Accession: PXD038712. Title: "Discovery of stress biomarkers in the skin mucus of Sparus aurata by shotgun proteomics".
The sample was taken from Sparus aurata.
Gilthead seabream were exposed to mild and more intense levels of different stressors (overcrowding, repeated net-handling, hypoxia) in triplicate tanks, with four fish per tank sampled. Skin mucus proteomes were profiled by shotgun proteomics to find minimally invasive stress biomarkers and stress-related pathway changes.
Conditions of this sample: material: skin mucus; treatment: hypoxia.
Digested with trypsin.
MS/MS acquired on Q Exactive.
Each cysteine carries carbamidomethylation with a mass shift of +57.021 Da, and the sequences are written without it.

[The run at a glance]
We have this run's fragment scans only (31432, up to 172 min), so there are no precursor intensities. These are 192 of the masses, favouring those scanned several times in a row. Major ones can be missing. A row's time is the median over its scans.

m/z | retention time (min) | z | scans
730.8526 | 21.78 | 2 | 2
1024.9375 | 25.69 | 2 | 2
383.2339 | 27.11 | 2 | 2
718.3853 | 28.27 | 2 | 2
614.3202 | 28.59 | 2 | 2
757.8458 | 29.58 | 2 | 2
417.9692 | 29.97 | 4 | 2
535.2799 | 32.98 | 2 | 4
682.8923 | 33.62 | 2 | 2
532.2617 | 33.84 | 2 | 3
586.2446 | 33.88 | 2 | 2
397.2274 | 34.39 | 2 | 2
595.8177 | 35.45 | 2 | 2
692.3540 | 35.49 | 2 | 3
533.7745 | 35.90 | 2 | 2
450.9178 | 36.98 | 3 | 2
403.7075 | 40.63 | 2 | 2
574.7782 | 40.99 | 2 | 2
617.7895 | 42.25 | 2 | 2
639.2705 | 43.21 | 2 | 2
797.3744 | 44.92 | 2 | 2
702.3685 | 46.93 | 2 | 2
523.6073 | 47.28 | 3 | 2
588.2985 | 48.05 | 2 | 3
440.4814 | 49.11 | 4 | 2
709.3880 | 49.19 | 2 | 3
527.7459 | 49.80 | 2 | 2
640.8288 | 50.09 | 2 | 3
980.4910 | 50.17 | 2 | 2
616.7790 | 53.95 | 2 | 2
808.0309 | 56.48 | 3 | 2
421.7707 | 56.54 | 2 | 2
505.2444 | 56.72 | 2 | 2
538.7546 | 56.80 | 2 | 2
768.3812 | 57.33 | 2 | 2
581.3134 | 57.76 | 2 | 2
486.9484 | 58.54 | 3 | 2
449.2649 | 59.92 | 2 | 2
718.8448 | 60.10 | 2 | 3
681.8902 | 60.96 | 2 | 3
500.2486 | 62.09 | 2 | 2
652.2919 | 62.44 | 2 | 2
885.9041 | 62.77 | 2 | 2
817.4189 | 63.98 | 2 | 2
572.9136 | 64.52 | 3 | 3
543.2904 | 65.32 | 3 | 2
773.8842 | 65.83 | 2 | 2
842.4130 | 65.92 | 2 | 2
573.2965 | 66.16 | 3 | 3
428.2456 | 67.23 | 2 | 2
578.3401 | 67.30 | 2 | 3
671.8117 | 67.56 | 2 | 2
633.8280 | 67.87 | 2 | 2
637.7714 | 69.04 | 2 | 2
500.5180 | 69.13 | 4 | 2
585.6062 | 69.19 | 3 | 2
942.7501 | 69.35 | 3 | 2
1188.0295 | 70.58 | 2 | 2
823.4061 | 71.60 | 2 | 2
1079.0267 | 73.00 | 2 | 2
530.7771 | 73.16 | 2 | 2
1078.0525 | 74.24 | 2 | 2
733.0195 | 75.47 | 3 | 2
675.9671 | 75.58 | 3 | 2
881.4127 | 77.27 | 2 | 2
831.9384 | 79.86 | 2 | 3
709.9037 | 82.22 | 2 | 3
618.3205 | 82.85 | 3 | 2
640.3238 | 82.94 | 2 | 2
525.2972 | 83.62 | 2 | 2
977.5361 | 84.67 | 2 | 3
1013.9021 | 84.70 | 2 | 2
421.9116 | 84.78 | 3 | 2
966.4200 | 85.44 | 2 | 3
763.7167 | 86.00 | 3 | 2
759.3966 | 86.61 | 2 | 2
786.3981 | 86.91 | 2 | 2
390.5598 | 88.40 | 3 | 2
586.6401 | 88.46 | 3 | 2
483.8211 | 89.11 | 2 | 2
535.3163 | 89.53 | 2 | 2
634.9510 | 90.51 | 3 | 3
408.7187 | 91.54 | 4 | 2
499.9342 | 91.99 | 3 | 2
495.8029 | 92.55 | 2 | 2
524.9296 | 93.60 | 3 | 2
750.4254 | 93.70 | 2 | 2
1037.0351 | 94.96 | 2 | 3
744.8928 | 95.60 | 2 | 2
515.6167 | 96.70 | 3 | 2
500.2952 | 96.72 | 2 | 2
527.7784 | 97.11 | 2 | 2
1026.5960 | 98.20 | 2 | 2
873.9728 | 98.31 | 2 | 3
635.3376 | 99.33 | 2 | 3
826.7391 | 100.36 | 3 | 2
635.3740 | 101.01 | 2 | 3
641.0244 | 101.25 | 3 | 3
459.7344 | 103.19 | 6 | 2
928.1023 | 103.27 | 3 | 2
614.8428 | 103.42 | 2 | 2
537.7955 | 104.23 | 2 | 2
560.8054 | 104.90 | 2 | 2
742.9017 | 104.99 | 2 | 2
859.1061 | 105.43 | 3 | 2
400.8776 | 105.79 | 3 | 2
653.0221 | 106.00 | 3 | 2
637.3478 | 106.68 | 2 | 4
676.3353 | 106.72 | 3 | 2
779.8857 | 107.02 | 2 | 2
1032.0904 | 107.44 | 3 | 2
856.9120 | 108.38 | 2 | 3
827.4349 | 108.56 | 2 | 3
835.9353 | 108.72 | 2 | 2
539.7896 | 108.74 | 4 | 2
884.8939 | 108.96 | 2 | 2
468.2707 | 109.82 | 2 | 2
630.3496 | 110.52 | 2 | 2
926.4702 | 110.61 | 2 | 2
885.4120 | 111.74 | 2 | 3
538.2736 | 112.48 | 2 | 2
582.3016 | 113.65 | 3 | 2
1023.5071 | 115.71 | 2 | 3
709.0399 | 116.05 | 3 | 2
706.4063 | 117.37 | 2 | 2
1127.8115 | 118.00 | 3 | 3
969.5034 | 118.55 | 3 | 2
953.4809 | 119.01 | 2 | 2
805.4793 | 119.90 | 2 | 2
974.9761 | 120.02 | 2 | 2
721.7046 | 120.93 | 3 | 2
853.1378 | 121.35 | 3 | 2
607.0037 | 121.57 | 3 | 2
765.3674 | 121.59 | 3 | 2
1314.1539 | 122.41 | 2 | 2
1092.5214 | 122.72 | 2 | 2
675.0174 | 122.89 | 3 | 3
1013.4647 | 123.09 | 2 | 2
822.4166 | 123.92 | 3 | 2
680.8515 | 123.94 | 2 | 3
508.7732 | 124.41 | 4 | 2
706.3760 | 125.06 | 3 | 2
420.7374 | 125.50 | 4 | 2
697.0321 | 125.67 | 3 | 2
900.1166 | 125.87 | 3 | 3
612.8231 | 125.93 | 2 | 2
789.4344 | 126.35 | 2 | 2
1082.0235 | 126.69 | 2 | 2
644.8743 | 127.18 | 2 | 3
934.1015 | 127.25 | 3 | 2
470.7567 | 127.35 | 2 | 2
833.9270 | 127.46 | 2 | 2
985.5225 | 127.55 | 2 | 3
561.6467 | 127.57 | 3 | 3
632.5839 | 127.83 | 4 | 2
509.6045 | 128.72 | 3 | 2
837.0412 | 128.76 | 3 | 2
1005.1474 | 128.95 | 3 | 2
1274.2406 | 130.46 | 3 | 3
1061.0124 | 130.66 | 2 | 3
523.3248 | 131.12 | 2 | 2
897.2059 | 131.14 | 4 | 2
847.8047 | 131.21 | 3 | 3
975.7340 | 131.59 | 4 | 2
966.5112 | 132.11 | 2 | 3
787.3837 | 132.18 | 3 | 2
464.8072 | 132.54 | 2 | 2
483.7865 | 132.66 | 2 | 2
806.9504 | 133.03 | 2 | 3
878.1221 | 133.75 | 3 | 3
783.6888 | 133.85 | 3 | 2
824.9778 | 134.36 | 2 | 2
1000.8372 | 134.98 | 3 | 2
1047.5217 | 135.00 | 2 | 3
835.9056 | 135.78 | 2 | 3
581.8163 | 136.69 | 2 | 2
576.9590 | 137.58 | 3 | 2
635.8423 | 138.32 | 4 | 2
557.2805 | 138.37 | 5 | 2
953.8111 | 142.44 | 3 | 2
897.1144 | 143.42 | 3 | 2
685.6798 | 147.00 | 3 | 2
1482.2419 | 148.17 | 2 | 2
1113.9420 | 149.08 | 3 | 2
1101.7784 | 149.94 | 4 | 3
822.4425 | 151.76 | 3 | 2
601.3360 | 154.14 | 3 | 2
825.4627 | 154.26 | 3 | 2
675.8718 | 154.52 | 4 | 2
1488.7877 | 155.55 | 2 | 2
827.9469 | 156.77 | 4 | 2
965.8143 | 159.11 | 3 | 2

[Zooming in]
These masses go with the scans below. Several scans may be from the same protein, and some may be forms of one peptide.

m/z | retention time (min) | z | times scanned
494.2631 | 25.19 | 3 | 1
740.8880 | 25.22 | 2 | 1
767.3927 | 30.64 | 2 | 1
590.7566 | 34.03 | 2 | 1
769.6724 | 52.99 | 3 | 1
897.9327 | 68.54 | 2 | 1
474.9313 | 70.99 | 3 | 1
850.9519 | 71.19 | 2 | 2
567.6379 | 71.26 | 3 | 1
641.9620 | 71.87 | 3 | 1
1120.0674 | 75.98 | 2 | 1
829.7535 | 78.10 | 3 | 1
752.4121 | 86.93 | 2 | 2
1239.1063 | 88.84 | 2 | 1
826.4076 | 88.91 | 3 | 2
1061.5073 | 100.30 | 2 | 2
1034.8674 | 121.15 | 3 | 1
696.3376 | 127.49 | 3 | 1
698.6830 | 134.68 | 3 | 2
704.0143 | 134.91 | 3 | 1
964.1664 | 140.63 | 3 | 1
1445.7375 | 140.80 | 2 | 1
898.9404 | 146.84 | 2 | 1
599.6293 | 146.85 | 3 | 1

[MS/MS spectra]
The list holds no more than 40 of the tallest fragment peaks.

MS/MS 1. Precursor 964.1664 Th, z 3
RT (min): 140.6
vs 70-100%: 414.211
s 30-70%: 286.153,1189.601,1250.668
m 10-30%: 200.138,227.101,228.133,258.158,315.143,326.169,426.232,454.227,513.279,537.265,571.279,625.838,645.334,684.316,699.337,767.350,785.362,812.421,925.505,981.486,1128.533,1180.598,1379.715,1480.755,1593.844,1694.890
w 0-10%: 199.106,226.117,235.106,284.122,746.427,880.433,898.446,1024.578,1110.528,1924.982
Proposed peptide: VWQVPEGGLTETLTEPEVILQGHTEK
Estimated confidence: very strong, 99%
Fragment matches: 199.106 (int. PE-28) | 200.138 (int. QV-28) | 227.101 (int. PE) | 228.133 (int. QV) | 258.158 (a2) | 284.122 (int. PEG) | 286.153 (b2) | 315.143 (int. WQ) | 326.169 (int. VPE) | 414.211 (b3) | 454.227 (int. QVPE) | 513.279 (b4) | 571.279 (y5) | 625.838 (y11^2) | 699.337 (y6) | 812.421 (y7) | 925.505 (y8) | 1024.578 (y9) | 1180.598 (y22-18^2) | 1189.601 (y22^2) | 1250.668 (y11) | 1379.715 (y12) | 1480.755 (y13) | 1593.844 (y14) | 1694.890 (y15) | 1924.982 (y17)

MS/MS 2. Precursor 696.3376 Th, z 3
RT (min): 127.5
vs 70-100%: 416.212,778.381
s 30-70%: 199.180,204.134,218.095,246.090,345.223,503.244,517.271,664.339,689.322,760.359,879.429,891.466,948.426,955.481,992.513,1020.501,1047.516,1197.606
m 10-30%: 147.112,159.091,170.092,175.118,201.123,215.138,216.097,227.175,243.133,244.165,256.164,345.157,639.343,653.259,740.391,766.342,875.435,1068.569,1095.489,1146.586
Proposed peptide: ILSGHQDQIFGMAWSPDGK
Estimated confidence: very strong, 99%
Fragment matches: 147.112 (y1) | 159.091 (imm. W) | 199.180 (a2) | 201.123 (int. LS) | 204.134 (y2) | 227.175 (b2) | 345.157 (int. AWS) | 416.212 (y4) | 503.244 (y5) | 689.322 (y6) | 760.359 (y7) | 879.429 (b8) | 948.426 (y9) | 992.513 (b9) | 1095.489 (y10)

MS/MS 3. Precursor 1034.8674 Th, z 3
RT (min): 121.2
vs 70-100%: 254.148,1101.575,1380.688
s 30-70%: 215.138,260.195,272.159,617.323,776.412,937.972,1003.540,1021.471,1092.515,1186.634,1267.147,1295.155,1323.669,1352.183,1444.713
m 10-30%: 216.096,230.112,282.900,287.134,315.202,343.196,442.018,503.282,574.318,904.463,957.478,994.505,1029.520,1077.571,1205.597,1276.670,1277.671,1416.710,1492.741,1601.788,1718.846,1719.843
Proposed peptide: LTGAGGGGCGITLLRPETDSSVVQTTAQDLK
Estimated confidence: very strong, 99%
Fragment matches: 215.138 (b2) | 230.112 (int. QT) | 254.148 (b3-18) | 260.195 (y2) | 272.159 (b3) | 287.134 (int. TGAG) | 315.202 (a4) | 343.196 (b4) | 503.282 (y4) | 574.318 (y5) | 776.412 (y7) | 904.463 (y8) | 937.972 (y17^2) | 957.478 (b20^2) | 994.505 (y18^2) | 1003.540 (y9) | 1101.575 (y20^2) | 1186.634 (y22^2) | 1205.597 (b25-18^2) | 1276.670 (y12) | 1277.671 (y12 iso1) | 1295.155 (y24^2) | 1323.669 (y25^2) | 1352.183 (y26^2) | 1380.688 (y27^2) | 1444.713 (y29^2) | 1492.741 (y14) | 1718.846 (y16) | 1719.843 (y16 iso1)

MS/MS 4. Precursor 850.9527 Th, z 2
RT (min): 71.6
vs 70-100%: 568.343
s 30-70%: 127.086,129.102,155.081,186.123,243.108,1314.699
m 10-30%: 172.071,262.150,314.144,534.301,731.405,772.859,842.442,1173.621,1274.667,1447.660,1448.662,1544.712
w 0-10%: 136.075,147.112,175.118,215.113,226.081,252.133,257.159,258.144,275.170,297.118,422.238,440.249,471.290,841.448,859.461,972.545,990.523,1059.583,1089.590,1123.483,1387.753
Proposed peptide: NGAALTNSIQYPPVQK
Estimated confidence: very strong, 99%
Fragment matches: 129.102 (y1-18) | 136.075 (imm. Y) | 147.112 (y1) | 172.071 (b2) | 215.113 (a3) | 226.081 (b3-17) | 243.108 (b3) | 257.159 (y2-18) | 258.144 (y2-17) | 275.170 (y2) | 297.118 (b4-17) | 314.144 (b4) | 422.238 (int. PPVQ) | 471.290 (y4) | 568.343 (y5) | 731.405 (y6) | 859.461 (y7) | 972.545 (y8) | 1059.583 (y9) | 1173.621 (y10) | 1274.667 (y11) | 1387.753 (y12)

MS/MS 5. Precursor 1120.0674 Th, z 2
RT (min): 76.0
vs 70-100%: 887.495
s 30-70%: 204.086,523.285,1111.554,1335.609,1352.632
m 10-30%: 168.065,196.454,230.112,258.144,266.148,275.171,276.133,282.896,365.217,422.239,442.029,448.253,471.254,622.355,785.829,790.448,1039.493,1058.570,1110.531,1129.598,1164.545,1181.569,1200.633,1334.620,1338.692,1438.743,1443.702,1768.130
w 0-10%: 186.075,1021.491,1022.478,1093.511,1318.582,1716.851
Proposed peptide: QTIQCAVTHAAGNPPAVTFQK
Estimated confidence: very strong, 99%
Fragment matches: 230.112 (b2) | 258.144 (y2-17) | 266.148 (int. PPA) | 275.171 (y2) | 276.133 (int. FQ) | 365.217 (int. PPAV) | 422.239 (y3) | 471.254 (b4) | 523.285 (y4) | 622.355 (y5) | 790.448 (y7) | 887.495 (y8) | 1021.491 (b9-18) | 1022.478 (b9-17) | 1039.493 (b9) | 1093.511 (b10-17) | 1110.531 (b10) | 1111.554 (precursor-17^2) | 1129.598 (y11) | 1164.545 (b11-17) | 1181.569 (b11) | 1200.633 (y12) | 1334.620 (b13-18) | 1335.609 (b13-17) | 1352.632 (b13) | 1438.743 (y14) | 1716.851 (b17)

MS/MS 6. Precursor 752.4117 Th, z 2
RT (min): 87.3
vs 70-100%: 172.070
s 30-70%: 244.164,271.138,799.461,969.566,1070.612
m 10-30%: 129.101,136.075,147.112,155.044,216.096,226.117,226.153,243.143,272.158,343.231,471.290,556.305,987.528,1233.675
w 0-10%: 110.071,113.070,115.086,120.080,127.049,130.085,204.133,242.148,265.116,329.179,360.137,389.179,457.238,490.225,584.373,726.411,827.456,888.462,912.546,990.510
Proposed peptide: GNVYTGISQIQVPK
Estimated confidence: very strong, 99%
Fragment matches: 129.101 (y1-18) | 130.085 (y1-17) | 136.075 (imm. Y) | 147.112 (y1) | 155.044 (b2-17) | 172.070 (b2) | 216.096 (int. SQ) | 226.153 (y2-18) | 242.148 (int. QI) | 243.143 (a3) | 244.164 (y2) | 265.116 (int. YT) | 271.138 (b3) | 272.158 (int. TGI) | 329.179 (int. ISQ) | 343.231 (y3) | 457.238 (int. SQIQ) | 471.290 (y4) | 584.373 (y5) | 799.461 (y7) | 912.546 (y8) | 969.566 (y9) | 1070.612 (y10) | 1233.675 (y11)

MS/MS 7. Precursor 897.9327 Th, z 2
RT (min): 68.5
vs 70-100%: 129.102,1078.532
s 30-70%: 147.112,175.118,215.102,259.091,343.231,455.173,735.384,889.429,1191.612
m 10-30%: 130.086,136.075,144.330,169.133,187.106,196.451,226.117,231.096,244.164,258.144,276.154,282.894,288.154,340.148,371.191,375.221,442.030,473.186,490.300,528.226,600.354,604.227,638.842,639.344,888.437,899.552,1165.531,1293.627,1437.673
Proposed peptide: EEVDMLSQQSSSVVEK
Estimated confidence: strong, 90%
Fragment matches: 129.102 (y1-18) | 130.086 (y1-17) | 147.112 (y1) | 187.106 (int. SV) | 215.102 (int. VD) | 231.096 (a2) | 258.144 (y2-18) | 259.091 (b2) | 276.154 (y2) | 340.148 (b3-18) | 375.221 (y3) | 455.173 (b4-18) | 473.186 (b4) | 604.227 (b5) | 735.384 (y7) | 1078.532 (y10) | 1191.612 (y11) | 1437.673 (y13)

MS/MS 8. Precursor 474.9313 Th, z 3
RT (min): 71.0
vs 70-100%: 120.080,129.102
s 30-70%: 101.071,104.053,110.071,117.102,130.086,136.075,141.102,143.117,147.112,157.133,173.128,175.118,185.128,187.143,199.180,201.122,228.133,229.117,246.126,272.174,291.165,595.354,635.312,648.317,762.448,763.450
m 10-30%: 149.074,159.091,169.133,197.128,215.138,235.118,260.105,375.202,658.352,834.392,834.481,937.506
Proposed peptide: VCLLDVQPHTIK
Estimated confidence: strong, 90%
Fragment matches: 101.071 (imm. Q) | 110.071 (imm. H) | 129.102 (y1-18) | 130.086 (y1-17) | 147.112 (y1) | 260.105 (b2) | 595.354 (y5) | 937.506 (y8)

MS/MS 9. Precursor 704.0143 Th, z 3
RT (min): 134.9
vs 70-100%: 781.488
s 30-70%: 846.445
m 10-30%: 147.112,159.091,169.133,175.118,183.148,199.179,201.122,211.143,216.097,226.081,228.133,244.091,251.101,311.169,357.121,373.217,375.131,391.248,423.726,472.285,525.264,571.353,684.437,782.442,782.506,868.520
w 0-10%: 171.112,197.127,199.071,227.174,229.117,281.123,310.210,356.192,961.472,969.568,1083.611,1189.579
Proposed peptide: ENMIGM(+15.99)SFTNTSPLVVPTR
Estimated confidence: very strong, 99%
Fragment matches: 169.133 (int. VP-28) | 171.112 (int. IG) | 175.118 (y1) | 183.148 (int. PL-28) | 197.127 (int. VP) | 211.143 (int. PL) | 216.097 (a2) | 226.081 (b2-18) | 228.133 (y4-17^2) | 244.091 (b2) | 310.210 (int. PLV) | 356.192 (y3-17) | 357.121 (b3-18) | 373.217 (y3) | 375.131 (b3) | 391.248 (y7^2) | 472.285 (y4) | 571.353 (y5) | 684.437 (y6) | 781.488 (y7) | 868.520 (y8) | 969.568 (y9) | 1083.611 (y10)

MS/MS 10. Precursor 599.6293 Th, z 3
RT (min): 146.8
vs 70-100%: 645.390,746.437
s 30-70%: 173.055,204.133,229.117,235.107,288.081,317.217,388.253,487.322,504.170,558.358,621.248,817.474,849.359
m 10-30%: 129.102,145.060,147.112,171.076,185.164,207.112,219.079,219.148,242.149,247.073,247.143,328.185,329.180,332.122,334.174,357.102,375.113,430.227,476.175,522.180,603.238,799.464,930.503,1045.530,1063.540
Proposed peptide: DGDSFVLDMATSAVALGK
Estimated confidence: very strong, 99%
Fragment matches: 129.102 (y1-18) | 145.060 (a2) | 147.112 (y1) | 173.055 (b2) | 204.133 (y2) | 207.112 (int. SF-28) | 219.079 (int. DM-28) | 219.148 (int. FV-28) | 229.117 (int. LD) | 235.107 (int. SF) | 242.149 (int. AVA) | 247.073 (int. DM) | 247.143 (int. FV) | 288.081 (b3) | 317.217 (y3) | 328.185 (int. VLD) | 329.180 (int. SAVA) | 334.174 (int. SFV) | 357.102 (b4-18) | 375.113 (b4) | 388.253 (y4) | 487.322 (y5) | 504.170 (b5-18) | 522.180 (b5) | 558.358 (y6) | 603.238 (b6-18) | 621.248 (b6) | 645.390 (y7) | 746.437 (y8) | 799.464 (y9-18) | 817.474 (y9) | 849.359 (b8) | 930.503 (y10-18) | 1045.530 (y11-18) | 1063.540 (y11)

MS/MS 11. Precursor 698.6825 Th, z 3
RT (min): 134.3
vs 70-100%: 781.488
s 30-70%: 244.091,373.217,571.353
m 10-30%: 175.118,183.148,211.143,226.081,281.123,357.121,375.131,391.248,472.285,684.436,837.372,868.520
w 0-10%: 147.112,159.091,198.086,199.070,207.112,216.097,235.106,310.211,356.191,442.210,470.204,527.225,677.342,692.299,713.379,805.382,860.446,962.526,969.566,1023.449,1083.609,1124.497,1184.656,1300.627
Against scan 9, this peptide measures about 16.00 Da lighter. Shared peaks include scan 9's y4, y5, y6, y7, y7^2, y8, y9 and y10.
Proposed peptide: ENMIGMSFTNTSPLVVPTR
Estimated confidence: very strong, 99%
Fragment matches: 175.118 (y1) | 183.148 (int. PL-28) | 207.112 (int. SF-28) | 211.143 (int. PL) | 216.097 (a2) | 226.081 (b2-18) | 235.106 (int. SF) | 244.091 (b2) | 310.211 (int. PLV) | 356.191 (y3-17) | 357.121 (b3-18) | 373.217 (y3) | 375.131 (b3) | 391.248 (y7^2) | 470.204 (b4-18) | 472.285 (y4) | 527.225 (b5-18) | 571.353 (y5) | 684.436 (y6) | 781.488 (y7) | 860.446 (y16^2) | 868.520 (y8) | 969.566 (y9) | 1083.609 (y10) | 1184.656 (y11)
Probable co-eluting peptide: NKEELVFLTWCSDGASIK (3+), giving 147.112 (y1) | 677.342 (y7) | 713.379 (b6) | 837.372 (y8) | 1023.449 (y9) | 1124.497 (y10)

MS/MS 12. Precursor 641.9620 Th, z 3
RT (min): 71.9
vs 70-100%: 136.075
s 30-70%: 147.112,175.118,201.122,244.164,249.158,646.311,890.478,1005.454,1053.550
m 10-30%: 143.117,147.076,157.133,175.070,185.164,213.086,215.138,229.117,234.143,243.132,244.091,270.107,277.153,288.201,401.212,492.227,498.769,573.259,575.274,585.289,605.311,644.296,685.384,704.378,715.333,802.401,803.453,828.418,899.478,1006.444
Proposed peptide: GM(+15.99)EPADPDAPVLAAGDPER
Estimated confidence: strong, 90%
Fragment matches: 175.118 (y1) | 270.107 (b3-64) | 401.212 (y3) | 573.259 (y5) | 644.296 (y6) | 715.333 (y7) | 828.418 (y8)

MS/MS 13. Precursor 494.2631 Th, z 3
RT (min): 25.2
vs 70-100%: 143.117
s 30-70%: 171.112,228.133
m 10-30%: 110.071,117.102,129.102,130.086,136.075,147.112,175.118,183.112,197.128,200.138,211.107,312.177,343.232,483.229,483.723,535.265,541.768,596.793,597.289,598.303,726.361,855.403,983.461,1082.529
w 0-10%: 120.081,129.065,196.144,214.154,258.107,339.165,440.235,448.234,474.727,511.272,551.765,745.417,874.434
Proposed peptide: QLAVSSHENATPVK
Estimated confidence: strong, 90%
Fragment matches: 110.071 (imm. H) | 129.102 (y1-18) | 130.086 (y1-17) | 147.112 (y1) | 214.154 (a2) | 343.232 (y3) | 448.234 (y8^2) | 474.727 (b9-18^2) | 483.229 (y9-17^2) | 535.265 (y10^2)
Probable co-eluting peptide: GIVQVQEQSAQHR (3+), giving 171.112 (b2) | 175.118 (y1) | 312.177 (y2) | 440.235 (y3) | 511.272 (y4) | 598.303 (y5) | 726.361 (y6) | 855.403 (y7) | 983.461 (y8) | 1082.529 (y9)

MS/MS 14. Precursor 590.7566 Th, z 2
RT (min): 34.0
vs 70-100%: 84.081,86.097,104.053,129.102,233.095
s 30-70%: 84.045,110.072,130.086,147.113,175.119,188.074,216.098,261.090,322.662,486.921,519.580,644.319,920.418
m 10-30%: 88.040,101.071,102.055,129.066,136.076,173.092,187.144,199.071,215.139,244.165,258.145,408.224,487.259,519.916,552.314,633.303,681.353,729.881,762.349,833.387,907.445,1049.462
Proposed peptide: MESAEDELEK
Estimated confidence: very strong, 99%
Fragment matches: 84.045 (imm. E-18) | 84.081 (imm. K-17) | 86.097 (imm. L/I) | 88.040 (imm. D) | 102.055 (imm. E) | 104.053 (imm. M) | 129.102 (y1-18) | 130.086 (y1-17) | 147.113 (y1) | 233.095 (a2) | 258.145 (y2-18) | 261.090 (b2) | 633.303 (y5) | 762.349 (y6) | 833.387 (y7) | 920.418 (y8) | 1049.462 (y9)

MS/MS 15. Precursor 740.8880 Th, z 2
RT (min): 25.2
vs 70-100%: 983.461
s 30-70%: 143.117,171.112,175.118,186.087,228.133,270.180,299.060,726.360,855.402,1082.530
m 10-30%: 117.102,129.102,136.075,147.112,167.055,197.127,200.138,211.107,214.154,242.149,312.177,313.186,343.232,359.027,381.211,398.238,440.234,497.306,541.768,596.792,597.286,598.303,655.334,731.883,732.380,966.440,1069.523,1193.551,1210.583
Proposed peptide: GIVQVQEQSAQHR as its M+1 isotope
Estimated confidence: strong, 90%
Fragment matches: 143.117 (a2) | 171.112 (b2) | 175.118 (y1) | 200.138 (int. VQ-28) | 228.133 (int. VQ) | 270.180 (b3) | 312.177 (y2) | 381.211 (b4-17) | 398.238 (b4) | 440.234 (y3) | 497.306 (b5) | 541.768 (y9^2) | 596.792 (y10-18^2) | 597.286 (y10-17^2) | 598.303 (y5) | 655.334 (y11^2) | 726.360 (y6) | 855.402 (y7) | 966.440 (y8-17) | 983.461 (y8) | 1082.530 (y9) | 1193.551 (y10-17) | 1210.583 (y10)

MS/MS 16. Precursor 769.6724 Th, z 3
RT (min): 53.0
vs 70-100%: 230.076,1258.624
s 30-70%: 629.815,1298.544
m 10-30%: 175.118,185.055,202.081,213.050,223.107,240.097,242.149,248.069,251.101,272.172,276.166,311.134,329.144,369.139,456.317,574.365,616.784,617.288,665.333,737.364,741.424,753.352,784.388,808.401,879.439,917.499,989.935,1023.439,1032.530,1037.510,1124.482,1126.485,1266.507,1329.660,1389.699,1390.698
Proposed peptide: DNVSCEDSAAPEDDEVASLRK
Estimated confidence: strong, 90%
Fragment matches: 202.081 (a2) | 213.050 (b2-17) | 230.076 (b2) | 248.069 (int. SC) | 311.134 (b3-18) | 329.144 (b3) | 574.365 (y5) | 629.815 (y11^2) | 665.333 (y12^2) | 917.499 (y8) | 989.935 (y18^2) | 1032.530 (y9) | 1258.624 (y11) | 1329.660 (y12)

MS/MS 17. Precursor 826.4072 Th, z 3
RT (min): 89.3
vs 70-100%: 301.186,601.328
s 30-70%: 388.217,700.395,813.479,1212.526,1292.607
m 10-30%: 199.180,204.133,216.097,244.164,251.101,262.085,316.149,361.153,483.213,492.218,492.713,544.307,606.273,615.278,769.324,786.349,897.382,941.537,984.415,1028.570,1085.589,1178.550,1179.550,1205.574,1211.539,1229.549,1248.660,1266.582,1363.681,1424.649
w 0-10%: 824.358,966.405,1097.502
Proposed peptide: QGTFHSQQSLDYGSQLVGGVSPGK
Estimated confidence: very strong, 99%
Fragment matches: 204.133 (y2) | 216.097 (int. SQ) | 301.186 (y3) | 316.149 (int. SLD) | 388.217 (y4) | 492.218 (b9-18^2) | 492.713 (b9-17^2) | 544.307 (y6) | 601.328 (y7) | 606.273 (b11-18^2) | 615.278 (b11^2) | 700.395 (y8) | 769.324 (b7-17) | 786.349 (b7) | 813.479 (y9) | 824.358 (b15-17^2) | 897.382 (b8-17) | 941.537 (y10) | 984.415 (b9-17) | 1028.570 (y11) | 1085.589 (y12) | 1097.502 (b10-17) | 1211.539 (b11-18) | 1212.526 (b11-17) | 1229.549 (b11) | 1248.660 (y13) | 1363.681 (y14)

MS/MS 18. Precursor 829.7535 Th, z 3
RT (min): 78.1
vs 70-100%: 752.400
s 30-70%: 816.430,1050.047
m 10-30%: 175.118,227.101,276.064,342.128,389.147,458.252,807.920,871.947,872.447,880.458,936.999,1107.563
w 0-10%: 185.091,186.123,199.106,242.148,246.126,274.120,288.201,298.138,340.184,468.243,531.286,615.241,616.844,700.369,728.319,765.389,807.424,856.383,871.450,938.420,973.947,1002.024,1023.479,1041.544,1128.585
Proposed peptide: LCDPELQQPSSPELTLRPGHGR
Estimated confidence: strong, 90%
Fragment matches: 175.118 (y1) | 185.091 (int. PS) | 199.106 (int. PE-28) | 227.101 (int. PE) | 242.148 (int. LQ) | 246.126 (a2) | 274.120 (b2) | 276.064 (int. CD) | 340.184 (int. PEL) | 342.128 (int. DPE) | 389.147 (b3) | 468.243 (int. PELQ) | 615.241 (b5) | 616.844 (y11^2) | 700.369 (y19^3) | 728.319 (b6) | 752.400 (y14^2) | 807.424 (y15-18^2) | 807.920 (y15-17^2) | 816.430 (y15^2) | 856.383 (b7) | 871.450 (y16-18^2) | 871.947 (y16-17^2) | 872.447 (y16-17^2 iso1) | 880.458 (y16^2) | 936.999 (y17^2) | 1041.544 (y19-17^2) | 1050.047 (y19^2) | 1107.563 (y20^2)

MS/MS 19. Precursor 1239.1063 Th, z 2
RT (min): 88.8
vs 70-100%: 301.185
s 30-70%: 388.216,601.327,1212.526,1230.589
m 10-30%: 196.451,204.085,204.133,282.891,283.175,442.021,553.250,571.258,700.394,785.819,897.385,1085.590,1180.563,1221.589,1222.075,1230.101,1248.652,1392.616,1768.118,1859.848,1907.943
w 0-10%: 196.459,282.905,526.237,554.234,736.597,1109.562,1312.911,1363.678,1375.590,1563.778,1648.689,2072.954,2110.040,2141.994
Same neutral mass as scan 17, in a different charge state and at about the same time. The peaks in common include that scan's y2, y3, y4, y7, y8, y12, y13 and y14.
Proposed peptide: QGTFHSQQSLDYGSQLVGGVSPGK
Estimated confidence: strong, 90%
Fragment matches: 204.133 (y2) | 283.175 (y3-18) | 301.185 (y3) | 388.216 (y4) | 553.250 (b5-18) | 554.234 (b5-17) | 571.258 (b5) | 601.327 (y7) | 700.394 (y8) | 897.385 (b8-17) | 1085.590 (y12) | 1212.526 (b11-17) | 1230.101 (precursor-18^2) | 1230.589 (precursor-17^2) | 1248.652 (y13) | 1363.678 (y14) | 1375.590 (b12-17) | 1392.616 (b12) | 1563.778 (y16) | 1859.848 (b17-17) | 2072.954 (b20-17)

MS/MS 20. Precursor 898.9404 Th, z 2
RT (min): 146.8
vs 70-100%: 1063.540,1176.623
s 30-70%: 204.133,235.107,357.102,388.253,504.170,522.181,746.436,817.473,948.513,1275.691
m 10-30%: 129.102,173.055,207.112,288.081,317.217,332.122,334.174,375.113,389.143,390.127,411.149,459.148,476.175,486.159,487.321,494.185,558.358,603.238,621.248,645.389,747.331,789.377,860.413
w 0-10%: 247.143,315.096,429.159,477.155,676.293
Same neutral mass as scan 10, at another charge and at about the same time. Recurring here: scan 10's y3, y4, y5, y6, y7, y8, y9 and y11.
Proposed peptide: DGDSFVLDMATSAVALGK
Estimated confidence: very strong, 99%
Fragment matches: 129.102 (y1-18) | 173.055 (b2) | 204.133 (y2) | 207.112 (int. SF-28) | 235.107 (int. SF) | 247.143 (int. FV) | 288.081 (b3) | 317.217 (y3) | 334.174 (int. SFV) | 357.102 (b4-18) | 375.113 (b4) | 388.253 (y4) | 487.321 (y5) | 494.185 (a5) | 504.170 (b5-18) | 522.181 (b5) | 558.358 (y6) | 603.238 (b6-18) | 621.248 (b6) | 645.389 (y7) | 746.436 (y8) | 817.473 (y9) | 948.513 (y10) | 1063.540 (y11) | 1176.623 (y12) | 1275.691 (y13)

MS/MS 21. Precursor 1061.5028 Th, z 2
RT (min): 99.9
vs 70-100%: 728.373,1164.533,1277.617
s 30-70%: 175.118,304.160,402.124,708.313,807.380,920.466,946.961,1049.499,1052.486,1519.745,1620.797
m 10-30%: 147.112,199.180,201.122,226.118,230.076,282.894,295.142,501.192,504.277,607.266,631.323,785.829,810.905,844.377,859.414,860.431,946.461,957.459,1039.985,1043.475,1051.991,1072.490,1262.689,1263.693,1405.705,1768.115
Proposed peptide: NDGDVTNKIDEIVTSSEER as its M+1 isotope
Estimated confidence: very strong, 99%
Fragment matches: 175.118 (y1) | 201.122 (int. VT) | 230.076 (b2) | 304.160 (y2) | 402.124 (b4) | 501.192 (b5) | 607.266 (y5) | 708.313 (y6) | 807.380 (y7) | 810.905 (y14^2) | 844.377 (b8) | 860.431 (y15^2) | 920.466 (y8) | 946.461 (y17^2) | 946.961 (y17^2 iso1) | 957.459 (b9) | 1049.499 (y9) | 1051.991 (precursor-18^2) | 1052.486 (precursor-17^2) | 1072.490 (b10) | 1164.533 (y10) | 1277.617 (y11) | 1405.705 (y12) | 1519.745 (y13) | 1620.797 (y14)

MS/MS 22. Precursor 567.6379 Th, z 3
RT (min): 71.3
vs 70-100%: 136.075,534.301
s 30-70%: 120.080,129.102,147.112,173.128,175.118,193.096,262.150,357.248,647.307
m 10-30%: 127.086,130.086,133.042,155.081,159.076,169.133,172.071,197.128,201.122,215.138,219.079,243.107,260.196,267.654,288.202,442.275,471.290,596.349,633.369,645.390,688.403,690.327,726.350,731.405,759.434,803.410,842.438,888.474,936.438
The same neutral mass as scan 4, at another charge and at about the same time. Shared peaks include scan 4's b2, b3, y1, y4 and y6.
Proposed peptide: NGAALTNSIQYPPVQK
Estimated confidence: strong, 90%
Fragment matches: 129.102 (y1-18) | 130.086 (y1-17) | 136.075 (imm. Y) | 147.112 (y1) | 172.071 (b2) | 243.107 (b3) | 471.290 (y4) | 731.405 (y6) | 842.438 (b9)

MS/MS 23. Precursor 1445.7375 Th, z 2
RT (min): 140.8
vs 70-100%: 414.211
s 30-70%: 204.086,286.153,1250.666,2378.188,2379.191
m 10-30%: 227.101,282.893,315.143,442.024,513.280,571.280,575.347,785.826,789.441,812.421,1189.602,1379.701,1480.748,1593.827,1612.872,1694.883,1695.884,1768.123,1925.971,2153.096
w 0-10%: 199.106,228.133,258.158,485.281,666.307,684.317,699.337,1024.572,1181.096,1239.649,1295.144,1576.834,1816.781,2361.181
The same neutral mass as scan 1, at another charge and at about the same time. The peaks in common include that scan's y7, y9, y11, y12, y13, y14, y15 and y22^2.
Proposed peptide: VWQVPEGGLTETLTEPEVILQGHTEK
Estimated confidence: strong, 90%
Fragment matches: 199.106 (int. PE-28) | 227.101 (int. PE) | 228.133 (int. QV) | 258.158 (a2) | 286.153 (b2) | 315.143 (int. WQ) | 414.211 (b3) | 485.281 (a4) | 513.280 (b4) | 571.280 (y5) | 699.337 (y6) | 812.421 (y7) | 1024.572 (y9) | 1181.096 (y22-17^2) | 1189.602 (y22^2) | 1250.666 (y11) | 1379.701 (y12) | 1480.748 (y13) | 1593.827 (y14) | 1694.883 (y15) | 1695.884 (y15 iso1) | 2361.181 (y22-17) | 2378.188 (y22) | 2379.191 (y22 iso1)

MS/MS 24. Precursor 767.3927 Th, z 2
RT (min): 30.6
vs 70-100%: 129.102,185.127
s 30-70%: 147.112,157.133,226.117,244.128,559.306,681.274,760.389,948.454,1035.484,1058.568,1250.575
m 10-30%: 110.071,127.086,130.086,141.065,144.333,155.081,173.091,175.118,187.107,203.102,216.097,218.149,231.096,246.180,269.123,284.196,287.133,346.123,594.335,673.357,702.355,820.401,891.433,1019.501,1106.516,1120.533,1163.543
Proposed peptide: AIVSGASGMSGQQAAAK
Estimated confidence: strong, 90%
Fragment matches: 129.102 (y1-18) | 130.086 (y1-17) | 147.112 (y1) | 157.133 (a2) | 185.127 (b2) | 216.097 (int. SGA) | 218.149 (y2) | 226.117 (int. VSG-18) | 244.128 (int. VSG) | 284.196 (b3) | 673.357 (y7) | 760.389 (y8) | 891.433 (y9) | 948.454 (y10) | 1035.484 (y11) | 1106.516 (y12) | 1163.543 (y13) | 1250.575 (y14)

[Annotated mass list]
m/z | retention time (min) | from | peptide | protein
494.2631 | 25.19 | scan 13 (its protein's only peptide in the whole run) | QLAVSSHENATPVK | WDFY3 (rests on one peptide)
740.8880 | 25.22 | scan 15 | GIVQVQEQSAQHR as its M+1 isotope | TBC1D23
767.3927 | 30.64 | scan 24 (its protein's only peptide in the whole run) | AIVSGASGMSGQQAAAK | yeats2 (rests on one peptide)
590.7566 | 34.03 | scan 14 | MESAEDELEK | golgb1
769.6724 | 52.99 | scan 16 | DNVSCEDSAAPEDDEVASLRK | golgb1
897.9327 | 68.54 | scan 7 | EEVDMLSQQSSSVVEK | golgb1
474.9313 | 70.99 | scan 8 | VCLLDVQPHTIK | MPP7
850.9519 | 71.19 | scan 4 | NGAALTNSIQYPPVQK | Ig-like domain-containing protein (A0A671USN8)
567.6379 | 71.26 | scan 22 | NGAALTNSIQYPPVQK | Ig-like domain-containing protein (A0A671USN8)
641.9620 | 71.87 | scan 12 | GM(+15.99)EPADPDAPVLAAGDPER | Uncharacterized oxidoreductase YjmC-like (A0A671UD72)
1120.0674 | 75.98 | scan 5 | QTIQCAVTHAAGNPPAVTFQK | Ig-like domain-containing protein (A0A671USN8)
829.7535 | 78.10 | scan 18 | LCDPELQQPSSPELTLRPGHGR | CORO7
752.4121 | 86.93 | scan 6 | GNVYTGISQIQVPK | Ig-like domain-containing protein (A0A671USN8)
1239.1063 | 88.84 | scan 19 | QGTFHSQQSLDYGSQLVGGVSPGK | SUCLG1
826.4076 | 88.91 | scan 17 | QGTFHSQQSLDYGSQLVGGVSPGK | SUCLG1
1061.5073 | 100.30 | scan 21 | NDGDVTNKIDEIVTSSEER as its M+1 isotope | Ig-like domain-containing protein (A0A671USN8)
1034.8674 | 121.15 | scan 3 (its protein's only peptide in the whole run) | LTGAGGGGCGITLLRPETDSSVVQTTAQDLK | MVK (rests on one peptide)
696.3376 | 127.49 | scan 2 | ILSGHQDQIFGMAWSPDGK | CORO7
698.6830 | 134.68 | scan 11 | ENMIGMSFTNTSPLVVPTR | Uncharacterized oxidoreductase YjmC-like (A0A671UD72)
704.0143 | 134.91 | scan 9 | ENMIGM(+15.99)SFTNTSPLVVPTR | Uncharacterized oxidoreductase YjmC-like (A0A671UD72)
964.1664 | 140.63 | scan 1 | VWQVPEGGLTETLTEPEVILQGHTEK | CORO7
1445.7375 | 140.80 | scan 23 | VWQVPEGGLTETLTEPEVILQGHTEK | CORO7
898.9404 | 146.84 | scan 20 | DGDSFVLDMATSAVALGK | Uncharacterized oxidoreductase YjmC-like (A0A671UD72)
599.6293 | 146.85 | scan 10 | DGDSFVLDMATSAVALGK | Uncharacterized oxidoreductase YjmC-like (A0A671UD72)

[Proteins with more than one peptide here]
- Scans 1, 2, 18 and 23: 3 peptides of Coronin (CORO7, A0A671Y994). These scans cover residues 109-130, 575-600 and 636-654 of its 930 residues.
- Scans 4, 5, 6, 21 and 22: 4 peptides of Ig-like domain-containing protein (A0A671USN8). These scans cover residues 179-208, 215-235 and 279-297 of its 582 residues.
- Scans 7, 14 and 16: 3 peptides of Golgin B1 (golgb1, A0A671VXN4). These scans cover residues 838-853, 1006-1026 and 1512-1521 of its 2993 residues.
- Scans 9, 10, 11, 12 and 20: 3 peptides of Uncharacterized oxidoreductase YjmC-like (LOC115587339, A0A671UD72). These scans cover residues 133-151, 170-187 and 301-319 of its 362 residues.